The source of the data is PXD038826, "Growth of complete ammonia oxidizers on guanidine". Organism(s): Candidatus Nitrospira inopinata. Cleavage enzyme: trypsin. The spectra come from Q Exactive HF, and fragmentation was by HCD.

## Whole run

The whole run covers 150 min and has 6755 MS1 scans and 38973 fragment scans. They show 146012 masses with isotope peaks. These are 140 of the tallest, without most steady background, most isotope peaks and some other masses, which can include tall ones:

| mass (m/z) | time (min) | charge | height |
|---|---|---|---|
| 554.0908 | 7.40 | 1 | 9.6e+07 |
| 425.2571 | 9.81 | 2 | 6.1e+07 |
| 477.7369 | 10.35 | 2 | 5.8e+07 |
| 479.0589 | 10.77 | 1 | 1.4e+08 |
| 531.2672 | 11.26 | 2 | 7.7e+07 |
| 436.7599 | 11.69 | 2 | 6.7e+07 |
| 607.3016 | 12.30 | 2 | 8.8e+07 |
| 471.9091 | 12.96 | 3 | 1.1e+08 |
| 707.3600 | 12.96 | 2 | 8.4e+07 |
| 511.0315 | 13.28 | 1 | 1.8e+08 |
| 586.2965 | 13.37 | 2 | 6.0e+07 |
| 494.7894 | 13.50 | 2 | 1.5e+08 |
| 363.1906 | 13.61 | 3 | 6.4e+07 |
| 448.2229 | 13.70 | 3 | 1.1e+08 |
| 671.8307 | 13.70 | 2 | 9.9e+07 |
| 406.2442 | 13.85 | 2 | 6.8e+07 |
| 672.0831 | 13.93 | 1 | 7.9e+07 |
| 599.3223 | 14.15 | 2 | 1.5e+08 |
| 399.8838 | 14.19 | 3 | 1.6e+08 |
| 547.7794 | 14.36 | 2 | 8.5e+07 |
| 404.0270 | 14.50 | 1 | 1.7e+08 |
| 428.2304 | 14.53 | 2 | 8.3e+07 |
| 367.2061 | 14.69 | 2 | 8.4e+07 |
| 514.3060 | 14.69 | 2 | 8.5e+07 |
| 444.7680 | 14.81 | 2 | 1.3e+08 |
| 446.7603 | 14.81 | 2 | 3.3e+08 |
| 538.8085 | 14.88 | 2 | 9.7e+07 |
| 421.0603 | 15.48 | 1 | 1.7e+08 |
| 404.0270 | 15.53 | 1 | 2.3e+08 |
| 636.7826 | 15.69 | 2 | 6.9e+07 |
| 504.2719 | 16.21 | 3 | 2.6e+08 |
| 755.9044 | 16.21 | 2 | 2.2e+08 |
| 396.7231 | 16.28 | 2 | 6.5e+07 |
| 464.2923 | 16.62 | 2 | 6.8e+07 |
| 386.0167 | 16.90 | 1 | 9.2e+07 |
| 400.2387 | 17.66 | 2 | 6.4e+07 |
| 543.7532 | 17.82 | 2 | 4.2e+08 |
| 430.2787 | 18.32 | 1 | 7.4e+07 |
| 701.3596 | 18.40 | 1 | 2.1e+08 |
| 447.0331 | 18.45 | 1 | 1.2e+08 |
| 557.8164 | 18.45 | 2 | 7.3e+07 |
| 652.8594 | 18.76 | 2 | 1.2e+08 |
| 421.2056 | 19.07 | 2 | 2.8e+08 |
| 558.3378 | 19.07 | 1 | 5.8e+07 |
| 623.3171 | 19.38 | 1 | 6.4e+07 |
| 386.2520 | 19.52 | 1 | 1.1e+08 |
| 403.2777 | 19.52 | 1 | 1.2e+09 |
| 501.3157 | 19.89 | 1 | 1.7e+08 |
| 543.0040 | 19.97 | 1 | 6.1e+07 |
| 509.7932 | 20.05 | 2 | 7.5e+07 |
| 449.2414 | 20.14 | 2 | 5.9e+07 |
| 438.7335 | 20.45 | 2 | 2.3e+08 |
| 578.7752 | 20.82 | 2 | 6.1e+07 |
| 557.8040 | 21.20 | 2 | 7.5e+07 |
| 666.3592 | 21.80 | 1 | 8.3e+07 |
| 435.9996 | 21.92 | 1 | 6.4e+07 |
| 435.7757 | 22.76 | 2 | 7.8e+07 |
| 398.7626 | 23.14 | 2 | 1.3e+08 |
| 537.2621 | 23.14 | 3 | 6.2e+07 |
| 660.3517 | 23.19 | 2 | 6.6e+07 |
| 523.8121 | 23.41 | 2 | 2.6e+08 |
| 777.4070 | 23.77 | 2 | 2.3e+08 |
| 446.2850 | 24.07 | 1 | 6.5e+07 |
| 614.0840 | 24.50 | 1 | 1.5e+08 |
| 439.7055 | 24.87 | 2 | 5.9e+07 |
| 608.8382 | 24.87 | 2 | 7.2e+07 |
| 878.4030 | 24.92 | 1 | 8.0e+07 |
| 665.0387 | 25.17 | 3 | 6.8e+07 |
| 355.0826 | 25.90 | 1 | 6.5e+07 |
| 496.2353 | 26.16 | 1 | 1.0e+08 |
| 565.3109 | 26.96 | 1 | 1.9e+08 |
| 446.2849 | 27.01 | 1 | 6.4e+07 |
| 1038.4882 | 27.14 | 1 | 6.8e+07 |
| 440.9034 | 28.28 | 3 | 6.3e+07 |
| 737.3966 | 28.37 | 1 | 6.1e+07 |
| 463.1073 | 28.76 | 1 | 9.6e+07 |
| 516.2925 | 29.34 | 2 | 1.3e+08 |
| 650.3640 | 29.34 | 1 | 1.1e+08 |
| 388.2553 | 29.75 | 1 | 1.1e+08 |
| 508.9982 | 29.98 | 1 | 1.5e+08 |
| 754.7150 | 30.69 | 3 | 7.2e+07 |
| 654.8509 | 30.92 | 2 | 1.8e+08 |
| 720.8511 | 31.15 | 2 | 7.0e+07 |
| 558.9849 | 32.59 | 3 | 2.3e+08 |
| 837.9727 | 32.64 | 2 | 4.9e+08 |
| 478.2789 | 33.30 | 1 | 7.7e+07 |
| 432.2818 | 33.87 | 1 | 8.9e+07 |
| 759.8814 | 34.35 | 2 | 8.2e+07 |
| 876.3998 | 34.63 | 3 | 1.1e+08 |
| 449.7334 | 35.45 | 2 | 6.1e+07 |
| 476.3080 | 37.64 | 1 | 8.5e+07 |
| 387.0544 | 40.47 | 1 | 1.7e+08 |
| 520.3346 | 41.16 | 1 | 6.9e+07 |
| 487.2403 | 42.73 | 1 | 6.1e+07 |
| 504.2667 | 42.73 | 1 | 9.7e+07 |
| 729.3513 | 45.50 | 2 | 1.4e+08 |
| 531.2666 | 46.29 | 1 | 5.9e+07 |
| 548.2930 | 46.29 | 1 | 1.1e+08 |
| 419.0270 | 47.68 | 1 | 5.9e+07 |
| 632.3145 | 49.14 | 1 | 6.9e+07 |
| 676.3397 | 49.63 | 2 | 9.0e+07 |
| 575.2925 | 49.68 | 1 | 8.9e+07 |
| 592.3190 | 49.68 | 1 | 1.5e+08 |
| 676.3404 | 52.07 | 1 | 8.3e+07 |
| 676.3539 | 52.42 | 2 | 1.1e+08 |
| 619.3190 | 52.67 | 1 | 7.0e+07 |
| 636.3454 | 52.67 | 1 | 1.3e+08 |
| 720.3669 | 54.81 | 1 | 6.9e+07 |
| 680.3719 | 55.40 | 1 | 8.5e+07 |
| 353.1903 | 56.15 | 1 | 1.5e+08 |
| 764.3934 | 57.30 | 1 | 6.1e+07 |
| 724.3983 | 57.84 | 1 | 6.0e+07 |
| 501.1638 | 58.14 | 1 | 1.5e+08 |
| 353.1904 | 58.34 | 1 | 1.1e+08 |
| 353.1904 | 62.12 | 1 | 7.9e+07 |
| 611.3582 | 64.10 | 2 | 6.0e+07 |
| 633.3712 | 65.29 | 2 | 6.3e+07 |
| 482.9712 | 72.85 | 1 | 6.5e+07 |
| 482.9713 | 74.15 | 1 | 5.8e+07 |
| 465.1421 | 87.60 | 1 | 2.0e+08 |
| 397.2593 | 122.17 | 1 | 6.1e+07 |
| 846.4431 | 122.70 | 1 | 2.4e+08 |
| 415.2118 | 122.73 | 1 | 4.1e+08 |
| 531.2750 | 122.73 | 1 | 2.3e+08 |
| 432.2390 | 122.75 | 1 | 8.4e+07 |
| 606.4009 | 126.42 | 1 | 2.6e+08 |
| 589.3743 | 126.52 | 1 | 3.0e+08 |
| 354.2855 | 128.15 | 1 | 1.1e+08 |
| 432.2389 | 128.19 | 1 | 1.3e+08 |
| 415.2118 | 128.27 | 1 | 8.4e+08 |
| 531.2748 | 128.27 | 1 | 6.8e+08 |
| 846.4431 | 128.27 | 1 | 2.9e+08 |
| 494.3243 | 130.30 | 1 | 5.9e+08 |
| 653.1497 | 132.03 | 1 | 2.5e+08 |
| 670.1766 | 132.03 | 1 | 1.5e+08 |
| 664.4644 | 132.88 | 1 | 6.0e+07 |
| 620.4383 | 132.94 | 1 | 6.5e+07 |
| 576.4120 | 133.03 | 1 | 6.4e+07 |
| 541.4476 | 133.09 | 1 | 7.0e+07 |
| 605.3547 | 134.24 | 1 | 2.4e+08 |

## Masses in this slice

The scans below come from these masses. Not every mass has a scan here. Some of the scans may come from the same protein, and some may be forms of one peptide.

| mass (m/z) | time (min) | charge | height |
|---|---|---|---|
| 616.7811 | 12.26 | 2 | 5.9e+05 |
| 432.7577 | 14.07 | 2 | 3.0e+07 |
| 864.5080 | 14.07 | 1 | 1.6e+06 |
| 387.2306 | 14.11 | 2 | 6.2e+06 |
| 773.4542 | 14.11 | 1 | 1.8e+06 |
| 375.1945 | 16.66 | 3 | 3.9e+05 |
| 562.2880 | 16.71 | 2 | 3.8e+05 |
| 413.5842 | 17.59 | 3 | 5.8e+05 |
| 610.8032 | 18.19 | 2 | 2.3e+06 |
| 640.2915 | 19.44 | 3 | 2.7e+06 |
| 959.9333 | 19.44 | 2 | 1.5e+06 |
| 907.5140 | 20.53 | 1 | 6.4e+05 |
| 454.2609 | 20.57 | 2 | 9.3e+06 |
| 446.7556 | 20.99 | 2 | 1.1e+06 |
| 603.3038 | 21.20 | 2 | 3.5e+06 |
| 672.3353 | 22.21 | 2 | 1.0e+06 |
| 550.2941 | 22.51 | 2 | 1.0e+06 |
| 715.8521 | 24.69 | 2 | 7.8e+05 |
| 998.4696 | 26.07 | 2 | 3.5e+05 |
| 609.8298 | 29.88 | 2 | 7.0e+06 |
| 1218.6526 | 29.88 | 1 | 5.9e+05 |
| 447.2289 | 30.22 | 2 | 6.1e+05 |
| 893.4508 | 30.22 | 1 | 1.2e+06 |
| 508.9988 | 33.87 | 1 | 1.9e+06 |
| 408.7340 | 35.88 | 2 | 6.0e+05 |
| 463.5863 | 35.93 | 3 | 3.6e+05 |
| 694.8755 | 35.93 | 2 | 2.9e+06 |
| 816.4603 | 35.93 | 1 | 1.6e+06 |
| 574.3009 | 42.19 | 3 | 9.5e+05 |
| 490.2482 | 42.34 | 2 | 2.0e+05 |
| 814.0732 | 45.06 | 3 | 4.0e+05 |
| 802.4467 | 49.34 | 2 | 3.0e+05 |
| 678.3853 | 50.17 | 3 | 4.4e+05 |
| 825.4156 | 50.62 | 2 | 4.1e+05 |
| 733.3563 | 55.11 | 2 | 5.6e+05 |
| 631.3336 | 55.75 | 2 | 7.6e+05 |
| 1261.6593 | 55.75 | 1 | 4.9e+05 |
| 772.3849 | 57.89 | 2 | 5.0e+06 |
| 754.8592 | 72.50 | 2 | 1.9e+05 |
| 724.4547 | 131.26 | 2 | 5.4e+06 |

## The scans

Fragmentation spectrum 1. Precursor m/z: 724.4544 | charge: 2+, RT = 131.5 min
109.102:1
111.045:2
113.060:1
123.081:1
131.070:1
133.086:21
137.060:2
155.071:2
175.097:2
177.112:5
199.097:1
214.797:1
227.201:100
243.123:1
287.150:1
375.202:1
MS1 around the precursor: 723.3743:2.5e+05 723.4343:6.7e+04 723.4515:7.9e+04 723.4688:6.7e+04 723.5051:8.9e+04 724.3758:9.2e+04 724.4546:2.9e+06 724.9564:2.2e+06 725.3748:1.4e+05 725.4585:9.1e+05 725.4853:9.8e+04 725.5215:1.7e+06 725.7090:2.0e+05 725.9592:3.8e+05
Candidates, best first: unknown

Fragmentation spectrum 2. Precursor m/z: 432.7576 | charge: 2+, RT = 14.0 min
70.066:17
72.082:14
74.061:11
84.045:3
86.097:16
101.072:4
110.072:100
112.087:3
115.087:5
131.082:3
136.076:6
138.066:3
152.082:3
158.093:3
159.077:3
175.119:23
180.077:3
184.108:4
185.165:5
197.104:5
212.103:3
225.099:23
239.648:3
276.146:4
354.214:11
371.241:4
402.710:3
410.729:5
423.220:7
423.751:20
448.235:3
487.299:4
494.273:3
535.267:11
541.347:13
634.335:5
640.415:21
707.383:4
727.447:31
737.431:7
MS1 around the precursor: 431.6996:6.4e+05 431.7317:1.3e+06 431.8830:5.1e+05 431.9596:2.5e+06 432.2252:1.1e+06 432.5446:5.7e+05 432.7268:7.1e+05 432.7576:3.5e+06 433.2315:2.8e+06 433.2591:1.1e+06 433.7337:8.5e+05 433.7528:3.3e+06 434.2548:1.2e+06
Candidates, best first: {"HSVGLPVR": "99%"}
Fragment matches:
- 175.12: y1
- 371.24: y3
- 541.35: y5
- 640.42: y6
- 727.45: y7
- 225.10: b2
- 494.27: b5
- 158.09: y1-NH3
- 354.21: y3-NH3
- 197.10: a2
- 423.75: parent-H2O++
- 70.07: P immonium
- 72.08: V immonium
- 86.10: L/I immonium
- 110.07: H immonium
- 112.09: R-NH3 immonium

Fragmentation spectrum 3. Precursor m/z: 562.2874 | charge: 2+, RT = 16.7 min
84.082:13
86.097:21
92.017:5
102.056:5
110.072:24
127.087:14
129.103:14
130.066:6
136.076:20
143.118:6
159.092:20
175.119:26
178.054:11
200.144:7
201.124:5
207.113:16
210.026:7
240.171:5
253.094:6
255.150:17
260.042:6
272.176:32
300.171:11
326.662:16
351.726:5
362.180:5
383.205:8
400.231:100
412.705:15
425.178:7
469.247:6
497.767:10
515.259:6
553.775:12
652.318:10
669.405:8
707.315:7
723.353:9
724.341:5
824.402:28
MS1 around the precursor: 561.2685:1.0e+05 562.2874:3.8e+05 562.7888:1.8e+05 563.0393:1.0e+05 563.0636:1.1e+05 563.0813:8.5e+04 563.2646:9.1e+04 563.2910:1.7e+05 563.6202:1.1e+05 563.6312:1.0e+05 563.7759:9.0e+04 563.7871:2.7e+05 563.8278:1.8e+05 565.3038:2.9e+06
Candidates, best first: {"WLTAHDPGAR": "99%"}
Fragment matches:
- 175.12: y1
- 400.23: y4
- 515.26: y5
- 652.32: y6
- 326.66: y6++
- 723.35: y7
- 362.18: y7++
- 824.40: y8
- 412.71: y8++
- 469.25: y9++
- 300.17: b2
- 724.34: b6
- 383.21: b3-H2O
- 272.18: a2
- 553.78: parent-NH3++
- 253.09: internal-HD
- 425.18: internal-TAHD
- 86.10: L/I immonium
- 110.07: H immonium
- 159.09: W immonium

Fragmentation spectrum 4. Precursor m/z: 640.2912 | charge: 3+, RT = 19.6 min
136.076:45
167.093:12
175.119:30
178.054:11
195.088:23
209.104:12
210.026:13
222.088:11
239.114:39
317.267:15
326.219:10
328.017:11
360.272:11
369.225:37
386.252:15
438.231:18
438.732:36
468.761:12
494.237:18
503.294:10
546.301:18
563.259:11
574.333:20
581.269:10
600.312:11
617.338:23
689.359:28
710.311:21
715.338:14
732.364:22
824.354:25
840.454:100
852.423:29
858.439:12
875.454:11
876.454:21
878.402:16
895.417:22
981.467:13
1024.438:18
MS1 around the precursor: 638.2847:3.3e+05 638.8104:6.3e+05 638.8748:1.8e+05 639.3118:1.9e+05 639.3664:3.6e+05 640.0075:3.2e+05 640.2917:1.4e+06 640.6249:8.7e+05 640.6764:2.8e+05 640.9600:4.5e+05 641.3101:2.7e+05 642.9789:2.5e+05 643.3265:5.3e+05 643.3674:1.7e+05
Candidates, best first: {"AHGDLSENAEYDAAK(carb)ER": "90%"}
Fragment matches:
- 175.12: y1
- 546.30: y4
- 617.34: y5
- 732.36: y6
- 209.10: b2
- 494.24: b5
- 581.27: b6
- 710.31: b7
- 824.35: b8
- 1024.44: b10
- 600.31: y5-NH3
- 715.34: y6-NH3
- 878.40: y7-NH3
- 563.26: b6-H2O
- 136.08: Y immonium

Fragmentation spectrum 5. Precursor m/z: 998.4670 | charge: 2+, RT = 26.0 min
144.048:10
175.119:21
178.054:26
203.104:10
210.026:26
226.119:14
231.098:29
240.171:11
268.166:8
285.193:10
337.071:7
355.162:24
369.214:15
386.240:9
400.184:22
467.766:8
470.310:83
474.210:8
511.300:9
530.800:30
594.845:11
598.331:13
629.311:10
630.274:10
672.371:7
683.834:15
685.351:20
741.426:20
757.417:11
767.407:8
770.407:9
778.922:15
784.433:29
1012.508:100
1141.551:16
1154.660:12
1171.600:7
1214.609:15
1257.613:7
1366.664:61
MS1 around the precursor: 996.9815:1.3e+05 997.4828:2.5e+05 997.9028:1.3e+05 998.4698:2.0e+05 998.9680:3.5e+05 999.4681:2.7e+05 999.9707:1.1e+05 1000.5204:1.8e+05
Candidates, best first: {"TELGNDPQEPNESDPVVR": "90%"}
Fragment matches:
- 175.12: y1
- 470.31: y4
- 672.37: y6
- 1012.51: y9
- 1141.55: y10
- 1366.66: y12
- 683.83: y12++
- 231.10: b2
- 630.27: b6
- 203.10: a2
- 226.12: internal-PQ
- 355.16: internal-PQE
- 400.18: internal-LGND

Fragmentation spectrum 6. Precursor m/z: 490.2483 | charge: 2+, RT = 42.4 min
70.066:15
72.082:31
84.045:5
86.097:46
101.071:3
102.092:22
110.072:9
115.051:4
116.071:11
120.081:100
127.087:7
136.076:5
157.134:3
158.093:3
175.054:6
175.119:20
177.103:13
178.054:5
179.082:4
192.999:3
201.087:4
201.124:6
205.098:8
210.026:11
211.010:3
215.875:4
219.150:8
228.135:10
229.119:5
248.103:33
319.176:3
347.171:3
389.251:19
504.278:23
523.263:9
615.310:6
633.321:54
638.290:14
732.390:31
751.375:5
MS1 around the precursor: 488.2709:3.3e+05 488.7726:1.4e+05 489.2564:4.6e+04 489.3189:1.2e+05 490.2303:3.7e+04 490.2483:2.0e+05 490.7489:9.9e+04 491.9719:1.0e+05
Candidates, best first: not identified

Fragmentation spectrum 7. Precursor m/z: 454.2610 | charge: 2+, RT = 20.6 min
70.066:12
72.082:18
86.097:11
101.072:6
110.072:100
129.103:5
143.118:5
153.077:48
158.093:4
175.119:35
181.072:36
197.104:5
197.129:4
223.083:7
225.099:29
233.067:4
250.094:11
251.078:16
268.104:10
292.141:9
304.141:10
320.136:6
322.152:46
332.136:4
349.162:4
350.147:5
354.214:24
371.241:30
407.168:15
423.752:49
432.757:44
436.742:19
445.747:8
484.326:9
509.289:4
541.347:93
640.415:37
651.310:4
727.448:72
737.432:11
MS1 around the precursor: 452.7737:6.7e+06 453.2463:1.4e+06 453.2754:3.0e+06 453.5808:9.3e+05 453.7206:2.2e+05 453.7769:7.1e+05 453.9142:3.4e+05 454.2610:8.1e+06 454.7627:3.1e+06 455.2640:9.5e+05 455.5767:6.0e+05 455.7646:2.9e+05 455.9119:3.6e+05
Compared with scan 2, the neutral mass is about 43.01 Da heavier. The peaks in common include scan 2's y1, y3, y5, y6 and y7. Moved by the same mass: scan 2's b2 to 268.10.
Candidates, best first: {"(carb)-HSVGLPVR": "90%"}
Fragment matches:
- 175.12: y1
- 371.24: y3
- 484.33: y4
- 541.35: y5
- 640.42: y6
- 727.45: y7
- 181.07: b1
- 268.10: b2
- 158.09: y1-NH3
- 354.21: y3-NH3
- 250.09: b2-H2O
- 349.16: b3-H2O
- 153.08: a1
- 445.75: parent-NH3++
- 197.13: internal-PV
- 70.07: P immonium
- 72.08: V immonium
- 86.10: L/I immonium
- 110.07: H immonium

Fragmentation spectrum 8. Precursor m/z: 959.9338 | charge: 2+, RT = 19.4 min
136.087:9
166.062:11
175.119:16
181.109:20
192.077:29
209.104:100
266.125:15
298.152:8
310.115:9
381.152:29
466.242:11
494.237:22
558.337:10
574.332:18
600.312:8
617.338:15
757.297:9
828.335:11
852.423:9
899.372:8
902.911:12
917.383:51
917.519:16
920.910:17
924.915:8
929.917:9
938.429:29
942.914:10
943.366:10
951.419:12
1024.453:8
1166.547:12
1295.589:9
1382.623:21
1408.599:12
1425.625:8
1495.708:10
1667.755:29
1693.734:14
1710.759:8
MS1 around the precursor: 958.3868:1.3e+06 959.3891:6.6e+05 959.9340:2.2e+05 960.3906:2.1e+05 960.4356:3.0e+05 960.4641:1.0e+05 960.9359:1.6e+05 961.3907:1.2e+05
The same neutral mass and time as scan 4, whose b2, b5, b10 and y5 recur. So it is probably the same peptide, though this scan can't settle it alone.
Candidates, best first: unassigned

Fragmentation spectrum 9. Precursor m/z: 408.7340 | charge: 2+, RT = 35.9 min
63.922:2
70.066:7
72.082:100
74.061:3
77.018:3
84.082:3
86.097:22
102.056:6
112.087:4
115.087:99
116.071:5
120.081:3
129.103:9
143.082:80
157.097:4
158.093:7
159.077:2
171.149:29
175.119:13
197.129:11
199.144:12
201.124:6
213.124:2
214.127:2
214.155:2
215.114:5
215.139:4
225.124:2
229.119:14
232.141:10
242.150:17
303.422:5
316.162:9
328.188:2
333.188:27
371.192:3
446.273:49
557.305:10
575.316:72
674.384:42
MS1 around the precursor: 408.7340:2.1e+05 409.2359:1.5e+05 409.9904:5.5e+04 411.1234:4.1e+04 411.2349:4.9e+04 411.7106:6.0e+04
Candidates, best first: {"(carb)-VVEITGR": "85%"}
Fragment matches:
- 175.12: y1
- 232.14: y2
- 333.19: y3
- 446.27: y4
- 575.32: y5
- 674.38: y6
- 143.08: b1
- 242.15: b2
- 371.19: b3
- 158.09: y1-NH3
- 215.11: y2-NH3
- 316.16: y3-NH3
- 557.31: y5-H2O
- 115.09: a1
- 214.16: a2
- 159.08: internal-TG
- 197.13: internal-IT-H2O
- 201.12: internal-VE-CO
- 215.14: internal-IT
- 229.12: internal-VE
- 72.08: V immonium
- 74.06: T immonium
- 86.10: L/I immonium
- 102.06: E immonium
- 112.09: R-NH3 immonium

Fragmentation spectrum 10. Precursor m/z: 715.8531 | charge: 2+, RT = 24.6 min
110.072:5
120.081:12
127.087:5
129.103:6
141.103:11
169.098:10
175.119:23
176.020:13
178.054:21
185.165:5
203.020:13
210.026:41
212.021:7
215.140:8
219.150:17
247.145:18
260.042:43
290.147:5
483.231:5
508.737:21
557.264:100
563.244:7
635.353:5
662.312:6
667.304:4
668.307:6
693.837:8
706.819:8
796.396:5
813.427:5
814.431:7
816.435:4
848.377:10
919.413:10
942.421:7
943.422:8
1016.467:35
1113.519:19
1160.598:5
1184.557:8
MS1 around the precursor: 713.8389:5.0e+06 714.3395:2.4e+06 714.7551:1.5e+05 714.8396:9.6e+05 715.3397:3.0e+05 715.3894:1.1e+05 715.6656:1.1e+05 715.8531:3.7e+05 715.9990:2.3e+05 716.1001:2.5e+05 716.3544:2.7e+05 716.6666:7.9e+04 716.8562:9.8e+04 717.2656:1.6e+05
Candidates, best first: {"FVAPPAGEVGSEDR": "99%"}
Fragment matches:
- 175.12: y1
- 290.15: y2
- 563.24: y5
- 662.31: y6
- 848.38: y8
- 919.41: y9
- 1016.47: y10
- 508.74: y10++
- 1113.52: y11
- 557.26: y11++
- 1184.56: y12
- 247.15: b2
- 219.15: a2
- 141.10: internal-AP-CO
- 169.10: internal-AP
- 120.08: F immonium

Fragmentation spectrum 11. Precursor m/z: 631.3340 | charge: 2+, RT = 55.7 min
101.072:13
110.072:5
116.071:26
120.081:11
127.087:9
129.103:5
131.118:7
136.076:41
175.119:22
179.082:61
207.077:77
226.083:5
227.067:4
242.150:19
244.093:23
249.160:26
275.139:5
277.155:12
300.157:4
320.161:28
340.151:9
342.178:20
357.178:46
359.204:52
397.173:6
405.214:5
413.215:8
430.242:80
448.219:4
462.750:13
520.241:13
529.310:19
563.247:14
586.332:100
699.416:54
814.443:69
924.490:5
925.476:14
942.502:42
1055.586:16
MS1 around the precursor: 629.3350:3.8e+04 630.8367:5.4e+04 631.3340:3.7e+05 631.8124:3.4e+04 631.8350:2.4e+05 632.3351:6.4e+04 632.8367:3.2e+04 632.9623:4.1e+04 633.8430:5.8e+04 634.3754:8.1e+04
Candidates, best first: {"(carb)-YLQDLGVAPSR": "90%"}
Fragment matches:
- 175.12: y1
- 359.20: y3
- 430.24: y4
- 529.31: y5
- 586.33: y6
- 699.42: y7
- 814.44: y8
- 942.50: y9
- 1055.59: y10
- 207.08: b1
- 320.16: b2
- 448.22: b3
- 563.25: b4
- 342.18: y3-NH3
- 413.22: y4-NH3
- 924.49: y9-H2O
- 925.48: y9-NH3
- 462.75: y9-H2O++
- 179.08: a1
- 242.15: internal-LQ
- 244.09: internal-QD
- 357.18: internal-LQD
- 101.07: Q immonium
- 136.08: Y immonium

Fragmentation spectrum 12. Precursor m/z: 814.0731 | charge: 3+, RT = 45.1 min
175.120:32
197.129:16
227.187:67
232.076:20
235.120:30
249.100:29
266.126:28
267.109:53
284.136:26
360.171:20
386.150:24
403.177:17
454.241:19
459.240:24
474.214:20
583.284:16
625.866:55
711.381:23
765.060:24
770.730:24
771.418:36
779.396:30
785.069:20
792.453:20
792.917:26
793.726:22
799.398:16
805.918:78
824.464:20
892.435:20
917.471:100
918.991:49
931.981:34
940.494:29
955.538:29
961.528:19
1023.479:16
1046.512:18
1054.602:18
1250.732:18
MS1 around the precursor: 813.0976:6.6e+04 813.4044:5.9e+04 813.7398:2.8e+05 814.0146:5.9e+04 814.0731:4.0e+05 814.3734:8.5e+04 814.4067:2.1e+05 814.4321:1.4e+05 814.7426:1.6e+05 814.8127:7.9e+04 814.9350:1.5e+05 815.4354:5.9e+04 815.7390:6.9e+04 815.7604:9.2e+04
Candidates, best first: {"MFADRLSAMQELEPEQSSTLR as its M+1 isotope": "80%"}
Fragment matches:
- 175.12: y1
- 917.47: y8
- 459.24: y8++
- 1046.51: y9
- 892.44: b8
- 1023.48: b9

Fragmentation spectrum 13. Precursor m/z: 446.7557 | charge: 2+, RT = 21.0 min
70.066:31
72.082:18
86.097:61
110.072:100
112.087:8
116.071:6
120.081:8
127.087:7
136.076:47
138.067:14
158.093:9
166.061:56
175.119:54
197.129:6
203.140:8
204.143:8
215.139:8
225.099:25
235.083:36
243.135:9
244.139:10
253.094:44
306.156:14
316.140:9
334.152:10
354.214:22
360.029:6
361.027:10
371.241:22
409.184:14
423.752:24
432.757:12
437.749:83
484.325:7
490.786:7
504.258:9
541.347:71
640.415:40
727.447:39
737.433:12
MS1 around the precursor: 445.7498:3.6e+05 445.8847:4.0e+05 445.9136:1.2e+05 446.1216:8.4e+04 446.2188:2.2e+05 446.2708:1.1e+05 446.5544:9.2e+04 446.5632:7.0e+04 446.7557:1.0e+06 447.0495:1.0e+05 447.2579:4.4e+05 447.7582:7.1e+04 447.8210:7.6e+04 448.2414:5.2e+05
Compared with scan 2, this peptide measures about 28.00 Da heavier. Shared peaks include that scan's y1, y3, y5, y6 and y7. Moved by the same mass: that scan's b2 to 253.09.
Candidates, best first: {"(fo)-HSVGLPVR": "90%"}
Fragment matches:
- 175.12: y1
- 371.24: y3
- 484.33: y4
- 541.35: y5
- 640.42: y6
- 727.45: y7
- 166.06: b1
- 253.09: b2
- 409.18: b4
- 158.09: y1-NH3
- 354.21: y3-NH3
- 235.08: b2-H2O
- 334.15: b3-H2O
- 504.26: b5-H2O
- 138.07: a1
- 225.10: a2
- 437.75: parent-H2O++
- 197.13: internal-PV
- 70.07: P immonium
- 72.08: V immonium
- 86.10: L/I immonium
- 110.07: H immonium
- 112.09: R-NH3 immonium

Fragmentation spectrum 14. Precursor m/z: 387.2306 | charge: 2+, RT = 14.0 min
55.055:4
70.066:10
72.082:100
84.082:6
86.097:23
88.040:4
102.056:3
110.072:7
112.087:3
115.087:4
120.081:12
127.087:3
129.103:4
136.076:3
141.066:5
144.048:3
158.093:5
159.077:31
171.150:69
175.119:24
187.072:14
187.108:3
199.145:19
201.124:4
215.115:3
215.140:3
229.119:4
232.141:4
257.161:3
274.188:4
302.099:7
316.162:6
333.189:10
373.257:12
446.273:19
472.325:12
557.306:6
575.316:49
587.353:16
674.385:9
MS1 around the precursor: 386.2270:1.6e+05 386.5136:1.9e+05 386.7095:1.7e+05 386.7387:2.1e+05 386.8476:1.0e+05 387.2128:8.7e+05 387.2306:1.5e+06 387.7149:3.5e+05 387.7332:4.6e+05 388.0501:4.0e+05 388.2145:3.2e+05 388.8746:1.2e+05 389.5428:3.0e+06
Relative to scan 9, the neutral mass is about 43.01 Da lighter. The peaks in common include that scan's y1, y2, y3, y4, y5 and y6. Shifted by that mass: scan 9's b2 to 199.15.
Candidates, best first: {"VVEITGR": "99%"}
Fragment matches:
- 175.12: y1
- 232.14: y2
- 333.19: y3
- 446.27: y4
- 575.32: y5
- 674.39: y6
- 199.15: b2
- 158.09: y1-NH3
- 215.12: y2-NH3
- 316.16: y3-NH3
- 557.31: y5-H2O
- 171.15: a2
- 141.07: internal-TG-H2O
- 159.08: internal-TG
- 201.12: internal-VE-CO
- 215.14: internal-IT
- 229.12: internal-VE
- 72.08: V immonium
- 86.10: L/I immonium
- 102.06: E immonium
- 112.09: R-NH3 immonium

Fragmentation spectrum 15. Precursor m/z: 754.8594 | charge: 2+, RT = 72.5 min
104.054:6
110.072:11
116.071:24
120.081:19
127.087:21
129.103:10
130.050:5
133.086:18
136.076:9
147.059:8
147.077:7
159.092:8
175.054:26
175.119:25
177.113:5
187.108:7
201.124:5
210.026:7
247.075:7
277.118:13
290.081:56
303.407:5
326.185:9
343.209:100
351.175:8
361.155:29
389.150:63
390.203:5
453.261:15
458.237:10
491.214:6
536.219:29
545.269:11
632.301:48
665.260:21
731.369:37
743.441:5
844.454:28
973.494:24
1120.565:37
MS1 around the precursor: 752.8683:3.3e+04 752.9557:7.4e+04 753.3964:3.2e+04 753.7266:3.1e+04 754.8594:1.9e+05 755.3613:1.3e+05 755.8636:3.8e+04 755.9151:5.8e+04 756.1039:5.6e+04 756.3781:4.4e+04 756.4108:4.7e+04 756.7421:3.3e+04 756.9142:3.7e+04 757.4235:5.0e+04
Candidates, best first: {"(carb)-MDVFELVSSDPAR": "90%"}
Fragment matches:
- 175.12: y1
- 343.21: y3
- 458.24: y4
- 545.27: y5
- 632.30: y6
- 731.37: y7
- 844.45: y8
- 973.49: y9
- 1120.57: y10
- 175.05: b1
- 290.08: b2
- 389.15: b3
- 536.22: b4
- 665.26: b5
- 326.19: y3-NH3
- 147.06: a1
- 361.16: a3
- 187.11: internal-VS
- 277.12: internal-FE
- 390.20: internal-FEL
- 491.21: internal-DVFE
- 104.05: M immonium
- 120.08: F immonium

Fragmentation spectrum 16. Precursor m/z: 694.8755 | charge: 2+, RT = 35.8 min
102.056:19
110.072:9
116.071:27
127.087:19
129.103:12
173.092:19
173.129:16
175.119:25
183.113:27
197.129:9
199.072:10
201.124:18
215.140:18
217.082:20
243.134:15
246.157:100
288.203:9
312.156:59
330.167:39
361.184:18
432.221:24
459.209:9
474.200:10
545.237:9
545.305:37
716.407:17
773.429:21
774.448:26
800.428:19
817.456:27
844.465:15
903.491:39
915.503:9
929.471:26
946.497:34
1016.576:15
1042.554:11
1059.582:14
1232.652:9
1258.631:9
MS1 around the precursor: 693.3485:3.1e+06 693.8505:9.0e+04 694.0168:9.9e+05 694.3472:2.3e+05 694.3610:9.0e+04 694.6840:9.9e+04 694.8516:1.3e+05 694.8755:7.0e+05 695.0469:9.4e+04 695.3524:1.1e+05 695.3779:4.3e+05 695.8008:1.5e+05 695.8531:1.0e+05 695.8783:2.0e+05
Candidates, best first: {"ISEIETK(carb)LADAR": "90%"}
Fragment matches:
- 175.12: y1
- 246.16: y2
- 361.18: y3
- 432.22: y4
- 545.31: y5
- 716.41: y6
- 817.46: y7
- 946.50: y8
- 1059.58: y9
- 201.12: b2
- 330.17: b3
- 800.43: y7-NH3
- 929.47: y8-NH3
- 1042.55: y9-NH3
- 1258.63: y11-NH3
- 183.11: b2-H2O
- 312.16: b3-H2O
- 173.13: a2
- 199.07: internal-SE-H2O
- 215.14: internal-EI-CO
- 217.08: internal-SE
- 243.13: internal-EI
- 459.21: internal-SEIE
- 102.06: E immonium

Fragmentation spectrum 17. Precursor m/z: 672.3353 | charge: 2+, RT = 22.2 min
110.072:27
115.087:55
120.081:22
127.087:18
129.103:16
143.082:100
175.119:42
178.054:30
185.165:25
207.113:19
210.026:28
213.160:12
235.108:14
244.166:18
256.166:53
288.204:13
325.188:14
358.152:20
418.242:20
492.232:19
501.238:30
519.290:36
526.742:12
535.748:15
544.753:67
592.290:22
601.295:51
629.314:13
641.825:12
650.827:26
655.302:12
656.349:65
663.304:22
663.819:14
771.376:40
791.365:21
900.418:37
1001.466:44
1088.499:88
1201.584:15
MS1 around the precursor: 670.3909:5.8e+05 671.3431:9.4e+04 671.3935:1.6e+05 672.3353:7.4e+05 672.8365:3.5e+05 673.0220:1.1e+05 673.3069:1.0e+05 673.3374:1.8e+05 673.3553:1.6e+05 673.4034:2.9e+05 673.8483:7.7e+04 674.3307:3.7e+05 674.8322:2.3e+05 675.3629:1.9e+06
Candidates, best first: {"(carb)-VLSTEDHTATAR": "85%"}
Fragment matches:
- 175.12: y1
- 418.24: y4
- 519.29: y5
- 656.35: y6
- 771.38: y7
- 900.42: y8
- 1001.47: y9
- 501.24: y9++
- 1088.50: y10
- 544.75: y10++
- 1201.58: y11
- 601.30: y11++
- 143.08: b1
- 256.17: b2
- 492.23: y9-H2O++
- 535.75: y10-H2O++
- 592.29: y11-H2O++
- 325.19: b3-H2O
- 115.09: a1
- 663.82: parent-NH3++
- 110.07: H immonium

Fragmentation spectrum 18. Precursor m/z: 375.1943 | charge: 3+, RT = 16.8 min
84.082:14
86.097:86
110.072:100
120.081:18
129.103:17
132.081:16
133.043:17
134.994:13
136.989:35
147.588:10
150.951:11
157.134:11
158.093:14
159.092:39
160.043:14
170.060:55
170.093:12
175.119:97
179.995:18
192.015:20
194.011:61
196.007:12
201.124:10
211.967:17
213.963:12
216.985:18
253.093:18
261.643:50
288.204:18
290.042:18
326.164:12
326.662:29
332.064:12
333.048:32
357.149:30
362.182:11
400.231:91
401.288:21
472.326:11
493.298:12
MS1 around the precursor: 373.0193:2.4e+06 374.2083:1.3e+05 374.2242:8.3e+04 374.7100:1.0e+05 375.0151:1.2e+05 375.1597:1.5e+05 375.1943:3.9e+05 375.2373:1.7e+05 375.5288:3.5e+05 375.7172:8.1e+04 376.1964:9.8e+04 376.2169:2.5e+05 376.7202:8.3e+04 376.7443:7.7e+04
The same neutral mass as scan 3, at another charge and at about the same time. Recurring here: that scan's y1, y4, y6++ and y7++.
Candidates, best first: {"WLTAHDPGAR": "90%"}
Fragment matches:
- 175.12: y1
- 400.23: y4
- 326.66: y6++
- 362.18: y7++
- 158.09: y1-NH3
- 253.09: internal-HD
- 86.10: L/I immonium
- 110.07: H immonium
- 159.09: W immonium

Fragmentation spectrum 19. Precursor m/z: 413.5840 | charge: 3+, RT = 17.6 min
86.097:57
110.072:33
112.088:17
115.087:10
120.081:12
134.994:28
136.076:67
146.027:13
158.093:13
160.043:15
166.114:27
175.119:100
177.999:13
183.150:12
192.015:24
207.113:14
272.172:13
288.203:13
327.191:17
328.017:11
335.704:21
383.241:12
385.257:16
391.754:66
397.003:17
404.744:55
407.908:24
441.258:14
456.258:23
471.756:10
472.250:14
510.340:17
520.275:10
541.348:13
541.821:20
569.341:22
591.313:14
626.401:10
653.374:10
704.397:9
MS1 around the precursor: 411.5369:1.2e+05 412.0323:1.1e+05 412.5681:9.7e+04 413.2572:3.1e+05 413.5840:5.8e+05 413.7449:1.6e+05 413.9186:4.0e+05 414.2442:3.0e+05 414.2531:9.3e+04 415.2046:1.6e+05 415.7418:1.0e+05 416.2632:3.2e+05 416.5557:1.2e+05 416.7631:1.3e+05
Candidates, best first: {"RLEGLPLERR": "99%"}
Fragment matches:
- 175.12: y1
- 166.11: y2++
- 335.70: y5++
- 541.82: y9++
- 456.26: b4
- 569.34: b5
- 158.09: y1-NH3
- 653.37: y5-NH3
- 327.19: y5-NH3++
- 383.24: y6-H2O++
- 541.35: a5
- 407.91: parent-NH3+++
- 86.10: L/I immonium
- 112.09: R-NH3 immonium

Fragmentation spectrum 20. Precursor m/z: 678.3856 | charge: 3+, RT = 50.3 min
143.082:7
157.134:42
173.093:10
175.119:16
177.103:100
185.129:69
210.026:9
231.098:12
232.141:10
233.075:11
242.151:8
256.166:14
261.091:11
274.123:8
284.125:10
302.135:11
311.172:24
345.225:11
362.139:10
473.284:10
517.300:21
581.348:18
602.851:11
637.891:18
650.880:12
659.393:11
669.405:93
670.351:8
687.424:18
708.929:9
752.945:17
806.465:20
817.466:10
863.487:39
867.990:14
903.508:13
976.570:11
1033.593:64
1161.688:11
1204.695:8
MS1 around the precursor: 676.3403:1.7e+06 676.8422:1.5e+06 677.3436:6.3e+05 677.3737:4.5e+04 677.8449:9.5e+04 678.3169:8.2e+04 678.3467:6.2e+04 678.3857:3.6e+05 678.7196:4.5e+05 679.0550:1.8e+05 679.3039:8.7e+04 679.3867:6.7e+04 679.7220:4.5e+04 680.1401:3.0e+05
Candidates, best first: no peptide assigned

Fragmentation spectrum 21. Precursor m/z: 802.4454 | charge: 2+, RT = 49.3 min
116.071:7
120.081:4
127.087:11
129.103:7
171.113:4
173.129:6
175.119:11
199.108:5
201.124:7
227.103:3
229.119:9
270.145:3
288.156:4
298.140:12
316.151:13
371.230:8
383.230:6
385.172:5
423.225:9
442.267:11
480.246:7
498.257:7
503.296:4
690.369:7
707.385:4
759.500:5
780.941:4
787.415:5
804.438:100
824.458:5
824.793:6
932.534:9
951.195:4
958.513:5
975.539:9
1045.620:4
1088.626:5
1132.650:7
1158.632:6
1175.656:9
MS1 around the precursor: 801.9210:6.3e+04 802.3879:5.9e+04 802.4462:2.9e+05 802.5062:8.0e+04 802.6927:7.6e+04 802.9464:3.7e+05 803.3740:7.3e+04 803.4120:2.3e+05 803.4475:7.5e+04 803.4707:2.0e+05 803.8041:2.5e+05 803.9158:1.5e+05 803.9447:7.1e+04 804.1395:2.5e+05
Candidates, best first: {"LDSLSLK(carb)PGFSLQR": "90%"}
Fragment matches:
- 175.12: y1
- 503.30: y4
- 707.39: y6
- 804.44: y7
- 975.54: y8
- 1088.63: y9
- 1175.66: y10
- 229.12: b2
- 316.15: b3
- 787.42: y7-NH3
- 958.51: y8-NH3
- 1158.63: y10-NH3
- 298.14: b3-H2O
- 498.26: b5-H2O
- 201.12: a2
- 288.16: a3
- 120.08: F immonium

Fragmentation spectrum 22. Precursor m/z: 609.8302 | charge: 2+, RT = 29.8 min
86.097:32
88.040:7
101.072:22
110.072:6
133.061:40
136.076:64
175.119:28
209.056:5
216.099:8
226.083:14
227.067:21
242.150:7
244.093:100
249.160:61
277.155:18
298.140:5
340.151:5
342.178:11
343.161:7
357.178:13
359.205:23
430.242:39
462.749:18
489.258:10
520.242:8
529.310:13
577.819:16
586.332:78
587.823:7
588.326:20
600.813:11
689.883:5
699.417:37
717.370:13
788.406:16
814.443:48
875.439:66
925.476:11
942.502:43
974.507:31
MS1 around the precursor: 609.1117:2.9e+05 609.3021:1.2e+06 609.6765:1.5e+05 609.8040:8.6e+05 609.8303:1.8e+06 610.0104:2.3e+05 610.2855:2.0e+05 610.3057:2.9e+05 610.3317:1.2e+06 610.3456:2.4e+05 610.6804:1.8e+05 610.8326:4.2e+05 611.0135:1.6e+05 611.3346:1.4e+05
Against scan 11, the neutral mass is about 43.01 Da lighter. Shared peaks include that scan's y1, y3, y4, y5, y6, y7, y8 and y9. Moved by the same mass: scan 11's b2 to 277.16, b4 to 520.24.
Candidates, best first: {"YLQDLGVAPSR": "99%"}
Fragment matches:
- 175.12: y1
- 359.21: y3
- 430.24: y4
- 529.31: y5
- 586.33: y6
- 699.42: y7
- 814.44: y8
- 942.50: y9
- 277.16: b2
- 520.24: b4
- 342.18: y3-NH3
- 925.48: y9-NH3
- 462.75: y9-H2O++
- 249.16: a2
- 242.15: internal-LQ
- 357.18: internal-LQD
- 86.10: L/I immonium
- 88.04: D immonium
- 101.07: Q immonium
- 136.08: Y immonium
Further peaks fit a co-eluting peptide: DQVSAEVWQR (2+), giving b2 244.09, b3 343.16, y3 489.26, y4 588.33, y5 717.37, y6 788.41, y7 875.44, y8 974.51

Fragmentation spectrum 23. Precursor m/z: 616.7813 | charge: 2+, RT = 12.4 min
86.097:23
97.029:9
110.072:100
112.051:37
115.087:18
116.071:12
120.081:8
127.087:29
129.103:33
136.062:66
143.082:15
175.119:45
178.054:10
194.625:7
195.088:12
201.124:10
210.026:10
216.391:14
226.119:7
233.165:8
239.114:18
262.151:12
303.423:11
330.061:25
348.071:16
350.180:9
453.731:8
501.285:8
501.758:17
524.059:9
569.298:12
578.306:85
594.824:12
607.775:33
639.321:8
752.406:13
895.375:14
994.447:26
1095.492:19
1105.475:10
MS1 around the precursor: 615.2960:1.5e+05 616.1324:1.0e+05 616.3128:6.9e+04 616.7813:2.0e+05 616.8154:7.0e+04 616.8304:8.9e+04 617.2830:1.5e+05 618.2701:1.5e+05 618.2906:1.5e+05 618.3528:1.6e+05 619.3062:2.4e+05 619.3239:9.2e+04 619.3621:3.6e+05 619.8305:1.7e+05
Candidates, best first: {"HTVMNQMESR": "85%"}
Fragment matches:
- 175.12: y1
- 262.15: y2
- 895.38: y7
- 994.45: y8
- 1095.49: y9
- 239.11: b2
- 607.78: parent-H2O++
- 110.07: H immonium

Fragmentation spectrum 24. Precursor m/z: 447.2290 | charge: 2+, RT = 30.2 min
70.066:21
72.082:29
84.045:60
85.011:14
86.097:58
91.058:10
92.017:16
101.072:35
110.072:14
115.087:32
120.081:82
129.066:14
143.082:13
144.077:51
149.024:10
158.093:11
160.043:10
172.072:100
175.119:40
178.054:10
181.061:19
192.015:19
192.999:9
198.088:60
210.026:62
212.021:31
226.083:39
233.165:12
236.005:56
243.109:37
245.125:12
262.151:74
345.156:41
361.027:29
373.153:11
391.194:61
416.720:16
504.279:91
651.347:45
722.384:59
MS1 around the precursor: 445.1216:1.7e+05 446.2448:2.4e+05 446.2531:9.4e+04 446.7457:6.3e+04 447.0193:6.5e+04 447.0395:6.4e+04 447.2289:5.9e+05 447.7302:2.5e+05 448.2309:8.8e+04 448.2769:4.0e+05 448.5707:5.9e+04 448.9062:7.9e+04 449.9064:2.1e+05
Candidates, best first: {"(carb)-QAFIESR": "90%"}
Fragment matches:
- 175.12: y1
- 262.15: y2
- 391.19: y3
- 504.28: y4
- 651.35: y5
- 722.38: y6
- 172.07: b1
- 243.11: b2
- 158.09: y1-NH3
- 245.13: y2-NH3
- 226.08: b2-NH3
- 373.15: b3-NH3
- 144.08: a1
- 84.05: E-H2O immonium
- 86.10: L/I immonium
- 101.07: Q immonium
- 120.08: F immonium

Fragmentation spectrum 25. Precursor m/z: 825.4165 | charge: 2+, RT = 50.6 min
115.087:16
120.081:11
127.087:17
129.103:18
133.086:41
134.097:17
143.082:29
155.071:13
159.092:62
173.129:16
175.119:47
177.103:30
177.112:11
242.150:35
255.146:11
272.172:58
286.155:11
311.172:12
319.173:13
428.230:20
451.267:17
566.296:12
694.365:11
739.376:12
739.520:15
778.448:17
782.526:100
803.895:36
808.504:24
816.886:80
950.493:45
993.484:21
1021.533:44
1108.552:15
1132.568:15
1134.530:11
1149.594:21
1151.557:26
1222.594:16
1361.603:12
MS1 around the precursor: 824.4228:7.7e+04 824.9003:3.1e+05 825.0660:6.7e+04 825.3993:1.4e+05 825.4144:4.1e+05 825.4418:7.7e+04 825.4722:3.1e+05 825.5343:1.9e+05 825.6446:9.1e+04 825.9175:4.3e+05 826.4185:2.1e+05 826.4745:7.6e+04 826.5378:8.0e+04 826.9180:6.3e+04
Candidates, best first: {"GSADGLQAGDVLDLYR": "90%"}
Fragment matches:
- 175.12: y1
- 451.27: y3
- 566.30: y4
- 778.45: y6
- 950.49: y8
- 1021.53: y9
- 1149.59: y10
- 1132.57: y10-NH3

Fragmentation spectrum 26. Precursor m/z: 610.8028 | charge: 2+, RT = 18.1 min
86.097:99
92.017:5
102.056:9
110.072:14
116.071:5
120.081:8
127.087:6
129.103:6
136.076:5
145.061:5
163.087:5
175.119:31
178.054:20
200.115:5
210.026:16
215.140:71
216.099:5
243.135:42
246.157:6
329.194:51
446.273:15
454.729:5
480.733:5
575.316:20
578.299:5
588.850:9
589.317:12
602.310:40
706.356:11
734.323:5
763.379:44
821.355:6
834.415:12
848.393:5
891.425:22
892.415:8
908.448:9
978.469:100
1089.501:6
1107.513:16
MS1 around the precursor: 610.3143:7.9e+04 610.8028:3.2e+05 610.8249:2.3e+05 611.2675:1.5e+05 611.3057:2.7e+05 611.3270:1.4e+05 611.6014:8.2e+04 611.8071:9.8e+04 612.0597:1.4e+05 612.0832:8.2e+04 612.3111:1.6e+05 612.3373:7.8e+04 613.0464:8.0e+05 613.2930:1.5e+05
Candidates, best first: {"IESGAGMETVAR": "99%"}
Fragment matches:
- 175.12: y1
- 246.16: y2
- 446.27: y4
- 575.32: y5
- 706.36: y6
- 763.38: y7
- 834.42: y8
- 978.47: y10
- 1107.51: y11
- 243.14: b2
- 480.73: y10-H2O++
- 1089.50: y11-H2O
- 215.14: a2
- 145.06: internal-SG
- 216.10: internal-SGA
- 86.10: L/I immonium
- 102.06: E immonium

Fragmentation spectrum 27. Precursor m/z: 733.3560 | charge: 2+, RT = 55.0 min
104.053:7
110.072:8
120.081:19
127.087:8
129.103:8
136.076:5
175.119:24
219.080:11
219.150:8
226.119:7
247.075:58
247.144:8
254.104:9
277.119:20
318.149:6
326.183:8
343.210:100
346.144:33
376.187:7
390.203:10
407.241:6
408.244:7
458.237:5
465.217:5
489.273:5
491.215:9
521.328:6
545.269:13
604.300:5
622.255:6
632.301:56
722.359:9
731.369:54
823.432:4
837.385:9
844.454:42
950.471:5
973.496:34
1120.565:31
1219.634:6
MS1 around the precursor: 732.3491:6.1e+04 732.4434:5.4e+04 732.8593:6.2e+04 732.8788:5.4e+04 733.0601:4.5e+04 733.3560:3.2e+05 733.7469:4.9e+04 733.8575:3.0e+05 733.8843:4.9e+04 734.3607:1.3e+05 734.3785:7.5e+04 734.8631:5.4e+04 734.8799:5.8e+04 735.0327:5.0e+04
Compared with scan 15, the neutral mass is about 43.01 Da lighter. The peaks in common include scan 15's y3, y4, y5, y6, y7, y8, y9 and y10. Shifted by that mass: scan 15's b2 to 247.08, b3 to 346.14, b5 to 622.26.
Candidates, best first: {"MDVFELVSSDPAR": "99%"}
Fragment matches:
- 175.12: y1
- 343.21: y3
- 458.24: y4
- 545.27: y5
- 632.30: y6
- 731.37: y7
- 844.45: y8
- 973.50: y9
- 1120.57: y10
- 1219.63: y11
- 247.08: b2
- 346.14: b3
- 622.26: b5
- 326.18: y3-NH3
- 219.08: a2
- 318.15: a3
- 219.15: internal-VF-CO
- 247.14: internal-VF
- 277.12: internal-FE
- 376.19: internal-VFE
- 390.20: internal-FEL
- 489.27: internal-VFEL
- 491.22: internal-DVFE
- 104.05: M immonium
- 120.08: F immonium

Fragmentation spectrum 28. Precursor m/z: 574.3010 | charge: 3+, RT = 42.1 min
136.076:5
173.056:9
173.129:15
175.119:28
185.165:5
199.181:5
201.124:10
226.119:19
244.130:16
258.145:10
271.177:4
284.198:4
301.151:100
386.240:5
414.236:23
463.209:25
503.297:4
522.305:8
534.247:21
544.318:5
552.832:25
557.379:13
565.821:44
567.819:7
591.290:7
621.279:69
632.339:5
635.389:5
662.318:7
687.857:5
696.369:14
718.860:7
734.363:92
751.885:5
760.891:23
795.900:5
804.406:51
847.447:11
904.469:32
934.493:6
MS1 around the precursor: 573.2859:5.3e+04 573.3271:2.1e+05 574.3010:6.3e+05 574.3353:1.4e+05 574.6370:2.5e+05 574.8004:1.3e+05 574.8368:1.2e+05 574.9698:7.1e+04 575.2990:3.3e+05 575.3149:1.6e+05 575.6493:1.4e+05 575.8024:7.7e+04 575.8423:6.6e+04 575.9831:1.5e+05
Candidates, best first: {"LSEQEERDVLAYIR": "99%"}
Fragment matches:
- 175.12: y1
- 522.31: y4
- 635.39: y5
- 503.30: y8++
- 567.82: y9++
- 632.34: y10++
- 696.37: y11++
- 760.89: y12++
- 804.41: y13++
- 201.12: b2
- 271.18: y2-NH3
- 687.86: y11-NH3++
- 751.89: y12-H2O++
- 795.90: y13-NH3++
- 591.29: b10-H2O++
- 173.13: a2
- 284.20: internal-VLA
- 136.08: Y immonium

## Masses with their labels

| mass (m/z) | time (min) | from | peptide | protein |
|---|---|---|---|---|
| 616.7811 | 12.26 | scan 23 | HTVMNQMESR | yccW |
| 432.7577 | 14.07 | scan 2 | HSVGLPVR | OmpA-like domain-containing protein (A0A0S4KRY6) |
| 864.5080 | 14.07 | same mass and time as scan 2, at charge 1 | HSVGLPVR | OmpA-like domain-containing protein (A0A0S4KRY6) |
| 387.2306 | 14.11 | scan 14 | VVEITGR | greA |
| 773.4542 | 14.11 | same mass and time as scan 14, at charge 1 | VVEITGR | greA |
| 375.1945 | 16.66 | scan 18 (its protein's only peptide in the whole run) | WLTAHDPGAR | Metal-chelation protein CHAD (Modular protein) (A0A0S4KTZ2) (rests on one peptide) |
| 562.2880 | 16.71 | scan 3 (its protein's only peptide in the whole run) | WLTAHDPGAR | Metal-chelation protein CHAD (Modular protein) (A0A0S4KTZ2) (rests on one peptide) |
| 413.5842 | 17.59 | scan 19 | RLEGLPLERR | yccW |
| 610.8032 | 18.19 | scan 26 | IESGAGMETVAR | Antitoxin Xre/MbcA/ParS-like toxin-binding domain-containing protein (A0A0S4KT65) |
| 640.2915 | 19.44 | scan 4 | AHGDLSENAEYDAAK(carb)ER | greA |
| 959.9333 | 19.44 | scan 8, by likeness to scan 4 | AHGDLSENAEYDAAK(carb)ER | greA |
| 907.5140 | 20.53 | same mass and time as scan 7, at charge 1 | (carb)-HSVGLPVR | OmpA-like domain-containing protein (A0A0S4KRY6) |
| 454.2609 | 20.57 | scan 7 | (carb)-HSVGLPVR | OmpA-like domain-containing protein (A0A0S4KRY6) |
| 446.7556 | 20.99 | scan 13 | (fo)-HSVGLPVR | OmpA-like domain-containing protein (A0A0S4KRY6) |
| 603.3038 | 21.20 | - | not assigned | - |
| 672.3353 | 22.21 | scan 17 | (carb)-VLSTEDHTATAR | OmpA-like domain-containing protein (A0A0S4KRY6) |
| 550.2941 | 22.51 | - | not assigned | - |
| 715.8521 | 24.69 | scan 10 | FVAPPAGEVGSEDR | OmpA-like domain-containing protein (A0A0S4KRY6) |
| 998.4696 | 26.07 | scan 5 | TELGNDPQEPNESDPVVR | czcA |
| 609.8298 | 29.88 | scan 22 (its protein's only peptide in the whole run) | YLQDLGVAPSR | pal (rests on one peptide) |
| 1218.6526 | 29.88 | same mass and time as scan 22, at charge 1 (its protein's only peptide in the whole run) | YLQDLGVAPSR | pal (rests on one peptide) |
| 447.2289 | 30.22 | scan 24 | (carb)-QAFIESR | greA |
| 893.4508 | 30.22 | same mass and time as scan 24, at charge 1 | (carb)-QAFIESR | greA |
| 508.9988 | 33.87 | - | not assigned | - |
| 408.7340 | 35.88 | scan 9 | (carb)-VVEITGR | greA |
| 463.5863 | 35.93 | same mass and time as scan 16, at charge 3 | ISEIETK(carb)LADAR | greA |
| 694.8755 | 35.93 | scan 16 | ISEIETK(carb)LADAR | greA |
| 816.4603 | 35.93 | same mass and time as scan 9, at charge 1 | (carb)-VVEITGR | greA |
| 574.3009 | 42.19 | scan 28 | LSEQEERDVLAYIR | czcA |
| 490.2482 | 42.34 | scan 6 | not assigned | - |
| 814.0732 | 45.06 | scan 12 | MFADRLSAMQELEPEQSSTLR as its M+1 isotope (uncertain) | Antitoxin Xre/MbcA/ParS-like toxin-binding domain-containing protein (A0A0S4KT65), if the peptide is right |
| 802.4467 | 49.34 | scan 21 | LDSLSLK(carb)PGFSLQR | Antitoxin Xre/MbcA/ParS-like toxin-binding domain-containing protein (A0A0S4KT65) |
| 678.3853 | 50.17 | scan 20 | not assigned | - |
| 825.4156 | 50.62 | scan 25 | GSADGLQAGDVLDLYR | OmpA-like domain-containing protein (A0A0S4KRY6) |
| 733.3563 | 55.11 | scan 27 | MDVFELVSSDPAR | Antitoxin Xre/MbcA/ParS-like toxin-binding domain-containing protein (A0A0S4KT65) |
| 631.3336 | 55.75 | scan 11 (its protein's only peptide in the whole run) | (carb)-YLQDLGVAPSR | pal (rests on one peptide) |
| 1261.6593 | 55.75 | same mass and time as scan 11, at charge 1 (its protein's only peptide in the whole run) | (carb)-YLQDLGVAPSR | pal (rests on one peptide) |
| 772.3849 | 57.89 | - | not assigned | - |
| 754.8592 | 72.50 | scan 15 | (carb)-MDVFELVSSDPAR | Antitoxin Xre/MbcA/ParS-like toxin-binding domain-containing protein (A0A0S4KT65) |
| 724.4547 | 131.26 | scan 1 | not assigned | - |

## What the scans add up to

- Scans 2, 7, 10, 13, 17 and 25: 4 peptides of OmpA-like domain-containing protein (NITINOP_1105, A0A0S4KRY6, Candidatus Nitrospira). These scans cover residues 153-166, 197-220 and 227-238 of its 542 residues.
- Scans 4, 9, 14, 16 and 24: 4 peptides of Transcription elongation factor GreA (greA, A0A0S4KWS3, Candidatus Nitrospira). These scans cover residues 37-79 of its 158 residues.
- Scans 5 and 28: 2 peptides of Cation efflux system protein CzcA (czcA, A0A0S4KXM7, Candidatus Nitrospira). These scans cover residues 612-629 and 1164-1177 of its 1181 residues.
- Scans 15, 21, 26 and 27: 3 peptides of Antitoxin Xre/MbcA/ParS-like toxin-binding domain-containing protein (NITINOP_0539, A0A0S4KT65, Candidatus Nitrospira). These scans cover residues 26-39, 114-126 and 304-315 of its 462 residues. Scan 12 may belong here too.
- Scans 19 and 23: 2 peptides of Putative Methyltransferase with PUA domain (yccW, A0A0S4KV28, Candidatus Nitrospira). These scans cover residues 166-175 and 264-273 of its 397 residues.